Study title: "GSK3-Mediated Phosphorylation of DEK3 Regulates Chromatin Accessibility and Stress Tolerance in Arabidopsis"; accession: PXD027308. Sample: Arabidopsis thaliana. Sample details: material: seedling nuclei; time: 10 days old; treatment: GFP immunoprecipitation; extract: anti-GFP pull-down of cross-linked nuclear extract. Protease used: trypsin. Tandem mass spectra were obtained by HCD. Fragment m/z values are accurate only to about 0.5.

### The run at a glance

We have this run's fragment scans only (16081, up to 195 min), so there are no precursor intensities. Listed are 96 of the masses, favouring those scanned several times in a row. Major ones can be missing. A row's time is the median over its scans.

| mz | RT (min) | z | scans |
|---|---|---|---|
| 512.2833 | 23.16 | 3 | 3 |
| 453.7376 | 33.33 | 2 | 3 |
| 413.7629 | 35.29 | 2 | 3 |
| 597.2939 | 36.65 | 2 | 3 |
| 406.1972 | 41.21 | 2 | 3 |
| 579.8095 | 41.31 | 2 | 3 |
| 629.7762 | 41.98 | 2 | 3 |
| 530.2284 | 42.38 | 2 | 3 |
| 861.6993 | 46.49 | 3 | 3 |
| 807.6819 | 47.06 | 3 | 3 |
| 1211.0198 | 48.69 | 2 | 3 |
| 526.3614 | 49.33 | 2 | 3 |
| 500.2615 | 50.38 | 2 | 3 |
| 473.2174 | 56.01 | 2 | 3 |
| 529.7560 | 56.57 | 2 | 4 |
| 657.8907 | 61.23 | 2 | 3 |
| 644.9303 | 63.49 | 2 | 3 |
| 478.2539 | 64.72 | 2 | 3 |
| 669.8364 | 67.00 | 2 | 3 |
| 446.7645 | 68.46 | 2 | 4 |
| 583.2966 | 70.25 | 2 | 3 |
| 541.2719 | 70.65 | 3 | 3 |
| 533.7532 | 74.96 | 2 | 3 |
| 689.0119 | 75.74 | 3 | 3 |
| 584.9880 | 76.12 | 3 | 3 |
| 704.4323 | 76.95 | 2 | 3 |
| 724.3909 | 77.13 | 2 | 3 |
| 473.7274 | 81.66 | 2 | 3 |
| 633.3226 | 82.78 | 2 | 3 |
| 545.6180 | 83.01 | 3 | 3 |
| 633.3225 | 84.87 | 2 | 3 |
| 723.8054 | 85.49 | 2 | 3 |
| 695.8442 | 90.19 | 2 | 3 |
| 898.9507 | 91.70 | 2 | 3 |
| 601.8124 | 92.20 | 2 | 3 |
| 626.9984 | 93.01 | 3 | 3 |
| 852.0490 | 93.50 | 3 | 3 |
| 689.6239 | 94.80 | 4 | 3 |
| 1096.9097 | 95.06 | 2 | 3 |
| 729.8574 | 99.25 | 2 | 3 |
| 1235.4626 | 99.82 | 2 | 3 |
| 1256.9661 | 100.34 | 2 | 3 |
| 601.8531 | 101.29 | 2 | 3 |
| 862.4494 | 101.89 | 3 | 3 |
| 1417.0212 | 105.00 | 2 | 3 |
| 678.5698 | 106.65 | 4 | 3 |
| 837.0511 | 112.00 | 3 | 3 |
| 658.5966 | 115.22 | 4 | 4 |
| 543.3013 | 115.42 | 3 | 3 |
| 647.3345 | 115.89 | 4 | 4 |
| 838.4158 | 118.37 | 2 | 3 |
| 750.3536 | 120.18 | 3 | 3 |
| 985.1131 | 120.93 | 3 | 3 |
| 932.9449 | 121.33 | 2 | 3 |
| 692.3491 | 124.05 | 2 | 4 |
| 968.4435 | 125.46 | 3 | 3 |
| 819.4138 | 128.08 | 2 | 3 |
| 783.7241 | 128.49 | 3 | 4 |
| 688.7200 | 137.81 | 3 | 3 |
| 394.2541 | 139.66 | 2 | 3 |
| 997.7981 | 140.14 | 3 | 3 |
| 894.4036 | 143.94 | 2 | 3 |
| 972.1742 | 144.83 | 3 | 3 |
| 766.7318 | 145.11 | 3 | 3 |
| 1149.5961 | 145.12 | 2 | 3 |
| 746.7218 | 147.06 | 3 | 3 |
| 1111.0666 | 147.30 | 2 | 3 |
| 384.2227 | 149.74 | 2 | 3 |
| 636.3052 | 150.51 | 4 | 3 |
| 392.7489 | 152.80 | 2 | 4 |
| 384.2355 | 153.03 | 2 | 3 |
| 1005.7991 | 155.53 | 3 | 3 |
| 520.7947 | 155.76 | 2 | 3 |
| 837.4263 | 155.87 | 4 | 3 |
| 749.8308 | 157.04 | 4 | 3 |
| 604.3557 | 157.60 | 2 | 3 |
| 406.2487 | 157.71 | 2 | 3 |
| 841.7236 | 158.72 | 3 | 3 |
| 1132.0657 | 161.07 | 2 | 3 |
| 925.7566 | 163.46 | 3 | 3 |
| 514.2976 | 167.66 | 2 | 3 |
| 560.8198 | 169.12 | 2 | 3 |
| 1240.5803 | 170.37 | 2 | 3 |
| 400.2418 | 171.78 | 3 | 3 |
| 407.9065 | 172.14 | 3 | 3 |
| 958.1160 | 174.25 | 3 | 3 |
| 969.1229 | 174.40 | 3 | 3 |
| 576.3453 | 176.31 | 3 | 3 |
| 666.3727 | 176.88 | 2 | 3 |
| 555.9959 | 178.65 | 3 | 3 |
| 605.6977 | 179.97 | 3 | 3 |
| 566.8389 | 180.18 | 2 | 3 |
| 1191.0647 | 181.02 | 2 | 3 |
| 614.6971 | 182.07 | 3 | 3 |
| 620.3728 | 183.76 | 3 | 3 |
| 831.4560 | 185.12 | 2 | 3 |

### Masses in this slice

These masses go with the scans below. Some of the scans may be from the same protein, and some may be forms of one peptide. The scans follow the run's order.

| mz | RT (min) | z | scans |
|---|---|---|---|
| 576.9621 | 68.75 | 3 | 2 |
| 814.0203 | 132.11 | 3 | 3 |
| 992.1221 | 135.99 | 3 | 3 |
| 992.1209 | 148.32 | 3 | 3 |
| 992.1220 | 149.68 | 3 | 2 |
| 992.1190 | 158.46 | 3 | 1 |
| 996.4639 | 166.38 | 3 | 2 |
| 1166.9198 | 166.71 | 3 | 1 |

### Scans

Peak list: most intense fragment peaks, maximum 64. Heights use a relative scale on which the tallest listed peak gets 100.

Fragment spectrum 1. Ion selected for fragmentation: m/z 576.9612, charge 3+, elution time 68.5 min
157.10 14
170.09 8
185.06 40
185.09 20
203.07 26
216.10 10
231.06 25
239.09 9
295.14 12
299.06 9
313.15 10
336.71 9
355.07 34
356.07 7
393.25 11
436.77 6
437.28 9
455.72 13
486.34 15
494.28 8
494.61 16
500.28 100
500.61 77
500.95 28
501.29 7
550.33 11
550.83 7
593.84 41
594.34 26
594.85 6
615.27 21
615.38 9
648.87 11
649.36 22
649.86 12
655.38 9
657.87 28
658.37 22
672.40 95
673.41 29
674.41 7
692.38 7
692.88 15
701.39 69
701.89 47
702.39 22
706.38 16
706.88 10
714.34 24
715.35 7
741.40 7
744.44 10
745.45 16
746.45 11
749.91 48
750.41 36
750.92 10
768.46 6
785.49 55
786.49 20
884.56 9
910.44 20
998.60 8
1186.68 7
Proposed peptide: DIVDVMLDVMHKQ[Deamidated]GK, unlikely, 30%
Labelled peaks:
- b9^2, 500.61
- y10^2, 594.34
- b6-H2O, 655.38
- y12-H2O^2, 692.38
- y12^2, 701.39
- b7-H2O, 768.46

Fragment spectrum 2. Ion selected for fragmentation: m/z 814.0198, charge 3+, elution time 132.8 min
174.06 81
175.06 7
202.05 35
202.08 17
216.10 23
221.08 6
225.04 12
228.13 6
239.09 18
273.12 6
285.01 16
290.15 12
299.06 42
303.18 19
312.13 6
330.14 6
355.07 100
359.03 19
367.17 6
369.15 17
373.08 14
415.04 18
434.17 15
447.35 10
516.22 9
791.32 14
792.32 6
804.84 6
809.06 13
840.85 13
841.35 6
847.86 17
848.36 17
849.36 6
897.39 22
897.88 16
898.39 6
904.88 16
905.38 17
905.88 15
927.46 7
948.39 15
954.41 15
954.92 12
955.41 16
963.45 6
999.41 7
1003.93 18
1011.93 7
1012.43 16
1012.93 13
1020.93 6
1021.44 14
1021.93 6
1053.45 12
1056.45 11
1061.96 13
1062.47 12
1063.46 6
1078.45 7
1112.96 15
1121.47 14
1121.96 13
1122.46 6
Proposed peptide: RSGGGGGRFSSC[+45.9877]GGGGGSFGAGGGFGSR at M+1, unlikely, 30%
Labelled peaks:
- a2, 216.10
- a3, 273.12
- a4, 330.14
- y8^2, 355.07
- b5, 415.04
- y11, 999.41
- y23^2, 1012.93
- y12, 1056.45

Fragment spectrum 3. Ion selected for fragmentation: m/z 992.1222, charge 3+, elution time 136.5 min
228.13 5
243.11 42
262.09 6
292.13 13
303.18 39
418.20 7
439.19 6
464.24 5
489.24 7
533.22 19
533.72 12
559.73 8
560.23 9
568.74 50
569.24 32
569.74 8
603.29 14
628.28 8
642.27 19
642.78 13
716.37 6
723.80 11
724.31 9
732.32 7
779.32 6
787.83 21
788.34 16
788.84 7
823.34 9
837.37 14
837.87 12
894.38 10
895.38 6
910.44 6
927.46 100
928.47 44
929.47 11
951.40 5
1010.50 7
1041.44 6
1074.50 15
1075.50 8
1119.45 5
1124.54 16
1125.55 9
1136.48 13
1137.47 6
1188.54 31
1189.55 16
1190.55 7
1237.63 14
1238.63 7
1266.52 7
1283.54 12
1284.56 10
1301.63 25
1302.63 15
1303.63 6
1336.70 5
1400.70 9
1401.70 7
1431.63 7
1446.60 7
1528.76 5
Proposed peptide: VLNLYFLDSGDYSSVPYMEGYDWIK, likely, 80%
Labelled peaks:
- y2-NH3, 243.11
- b5, 603.29
- y5, 724.31
- b6-H2O, 732.32
- y13^2 or b14^2, 787.83
- b15^2, 837.37
- y7, 910.44
- y8, 1041.44
- b11, 1237.63
- b11 isotope, 1238.63
- y10-H2O, 1283.54
- y10-H2O isotope, 1284.56
- y10, 1301.63
- y10 isotope, 1302.63
- y11 or b12, 1400.70

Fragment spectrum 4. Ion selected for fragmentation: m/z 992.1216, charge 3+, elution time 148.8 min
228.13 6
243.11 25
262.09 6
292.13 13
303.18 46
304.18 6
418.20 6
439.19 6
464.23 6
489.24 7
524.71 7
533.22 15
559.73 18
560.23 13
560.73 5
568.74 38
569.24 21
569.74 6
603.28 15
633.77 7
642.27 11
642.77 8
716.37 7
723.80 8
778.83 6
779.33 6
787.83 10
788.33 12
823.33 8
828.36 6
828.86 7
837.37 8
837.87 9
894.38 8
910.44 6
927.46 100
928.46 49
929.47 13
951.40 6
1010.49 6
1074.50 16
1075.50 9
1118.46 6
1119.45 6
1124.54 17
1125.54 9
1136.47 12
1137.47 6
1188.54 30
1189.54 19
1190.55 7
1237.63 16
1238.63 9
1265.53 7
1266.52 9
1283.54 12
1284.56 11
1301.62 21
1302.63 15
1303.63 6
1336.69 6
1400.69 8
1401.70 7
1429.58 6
Proposed peptide: none found

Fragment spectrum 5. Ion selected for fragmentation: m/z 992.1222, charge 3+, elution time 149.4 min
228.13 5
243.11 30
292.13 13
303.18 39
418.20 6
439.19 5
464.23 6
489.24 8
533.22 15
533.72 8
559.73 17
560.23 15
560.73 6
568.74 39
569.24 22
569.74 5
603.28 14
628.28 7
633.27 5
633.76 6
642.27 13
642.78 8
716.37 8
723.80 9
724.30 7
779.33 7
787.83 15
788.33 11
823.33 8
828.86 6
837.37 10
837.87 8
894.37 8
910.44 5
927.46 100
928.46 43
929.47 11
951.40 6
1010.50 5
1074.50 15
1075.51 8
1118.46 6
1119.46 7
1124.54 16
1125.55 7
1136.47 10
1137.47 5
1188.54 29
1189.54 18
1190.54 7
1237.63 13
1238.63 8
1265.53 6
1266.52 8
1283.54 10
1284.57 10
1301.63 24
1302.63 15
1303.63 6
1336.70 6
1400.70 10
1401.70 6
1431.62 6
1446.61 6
Proposed peptide: VLNLYFLDSGDYSSVPYMEGYDWIK, possible, 55%
Labelled peaks:
- y2-NH3, 243.11
- b5, 603.28
- y5, 724.30
- y13^2 or b14^2, 787.83
- b15^2, 837.37
- y7, 910.44
- b11, 1237.63
- b11 isotope, 1238.63
- y10-H2O, 1283.54
- y10-NH3, 1284.57
- y10, 1301.63
- y10 isotope, 1302.63
- y11 or b12, 1400.70

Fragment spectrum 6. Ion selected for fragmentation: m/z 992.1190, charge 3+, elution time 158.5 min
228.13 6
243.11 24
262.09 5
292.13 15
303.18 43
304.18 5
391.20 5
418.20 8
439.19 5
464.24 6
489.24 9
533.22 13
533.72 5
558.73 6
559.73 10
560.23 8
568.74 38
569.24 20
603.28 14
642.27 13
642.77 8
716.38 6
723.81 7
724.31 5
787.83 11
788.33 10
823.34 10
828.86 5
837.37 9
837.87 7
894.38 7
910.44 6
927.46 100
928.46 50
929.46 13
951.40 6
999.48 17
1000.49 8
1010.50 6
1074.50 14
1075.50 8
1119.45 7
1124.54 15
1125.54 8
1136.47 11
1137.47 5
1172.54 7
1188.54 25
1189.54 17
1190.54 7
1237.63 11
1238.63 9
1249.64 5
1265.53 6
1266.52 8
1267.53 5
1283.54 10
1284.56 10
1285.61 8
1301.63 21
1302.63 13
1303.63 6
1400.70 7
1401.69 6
Proposed peptide: NGGGRGNWGTTEDDIPPTSEEPTTEVEK at M+1, unlikely, 25%
Labelled peaks:
- y5^2, 303.18
- y11, 1249.64
- y23^2, 1266.52

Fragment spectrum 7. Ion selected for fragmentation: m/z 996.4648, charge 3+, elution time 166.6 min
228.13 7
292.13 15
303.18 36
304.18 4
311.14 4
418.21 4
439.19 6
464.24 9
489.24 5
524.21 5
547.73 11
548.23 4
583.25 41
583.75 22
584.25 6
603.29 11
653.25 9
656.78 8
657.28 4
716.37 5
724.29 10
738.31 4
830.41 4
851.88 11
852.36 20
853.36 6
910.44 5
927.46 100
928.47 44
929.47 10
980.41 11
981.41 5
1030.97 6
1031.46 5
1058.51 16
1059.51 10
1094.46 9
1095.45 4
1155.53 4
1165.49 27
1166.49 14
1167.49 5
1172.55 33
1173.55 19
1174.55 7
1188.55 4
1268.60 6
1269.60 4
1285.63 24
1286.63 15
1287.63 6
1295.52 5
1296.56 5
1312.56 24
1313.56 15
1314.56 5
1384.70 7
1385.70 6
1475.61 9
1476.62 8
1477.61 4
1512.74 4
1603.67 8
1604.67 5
Proposed peptide: none found

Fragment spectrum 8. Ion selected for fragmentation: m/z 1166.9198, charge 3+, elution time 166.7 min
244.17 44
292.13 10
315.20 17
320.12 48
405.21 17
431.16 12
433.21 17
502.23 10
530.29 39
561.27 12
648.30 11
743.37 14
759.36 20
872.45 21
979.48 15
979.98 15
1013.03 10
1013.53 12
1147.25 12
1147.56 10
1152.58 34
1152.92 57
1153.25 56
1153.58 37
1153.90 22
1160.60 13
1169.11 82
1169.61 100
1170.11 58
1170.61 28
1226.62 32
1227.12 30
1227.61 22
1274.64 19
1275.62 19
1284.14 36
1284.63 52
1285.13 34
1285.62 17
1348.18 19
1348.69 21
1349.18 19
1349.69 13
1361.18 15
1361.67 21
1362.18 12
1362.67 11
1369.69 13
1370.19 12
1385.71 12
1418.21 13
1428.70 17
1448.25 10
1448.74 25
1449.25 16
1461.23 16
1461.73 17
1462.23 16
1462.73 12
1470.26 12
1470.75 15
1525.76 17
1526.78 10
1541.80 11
Proposed peptide: LLSLEMGKILAEGIGEVQEVIDM[+15.9949]C[+45.9877]DFAVGLSR at M+1, possible, 40%
Labelled peaks:
- b8, 872.45
- y9, 1013.53
- b11-NH3, 1152.58
- b11 or b22^2, 1169.61
- b26^2, 1448.74
- b15, 1525.76
- b15 isotope, 1526.78

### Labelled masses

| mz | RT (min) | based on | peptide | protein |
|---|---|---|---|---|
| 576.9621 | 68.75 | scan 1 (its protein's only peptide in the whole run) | DIVDVMLDVMHKQ[Deamidated]GK (only a guess) | CYP71B16 (or a close relative), if the peptide is right (rests on one peptide) |
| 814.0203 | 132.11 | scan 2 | RSGGGGGRFSSC[+45.9877]GGGGGSFGAGGGFGSR at M+1 (only a guess) | - |
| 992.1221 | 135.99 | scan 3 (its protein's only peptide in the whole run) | VLNLYFLDSGDYSSVPYMEGYDWIK (uncertain) | PAP29, if the peptide is right (rests on one peptide) |
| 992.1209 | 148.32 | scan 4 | not assigned | - |
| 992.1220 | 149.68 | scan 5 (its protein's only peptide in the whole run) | VLNLYFLDSGDYSSVPYMEGYDWIK (uncertain) | PAP29, if the peptide is right (rests on one peptide) |
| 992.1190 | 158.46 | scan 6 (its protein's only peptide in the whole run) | NGGGRGNWGTTEDDIPPTSEEPTTEVEK at M+1 (only a guess) | RGGC, if the peptide is right (rests on one peptide) |
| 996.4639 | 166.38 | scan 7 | not assigned | - |
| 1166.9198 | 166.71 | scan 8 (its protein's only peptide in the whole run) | LLSLEMGKILAEGIGEVQEVIDM[+15.9949]C[+45.9877]DFAVGLSR at M+1 (only a guess) | ALDH7B4, if the peptide is right (rests on one peptide) |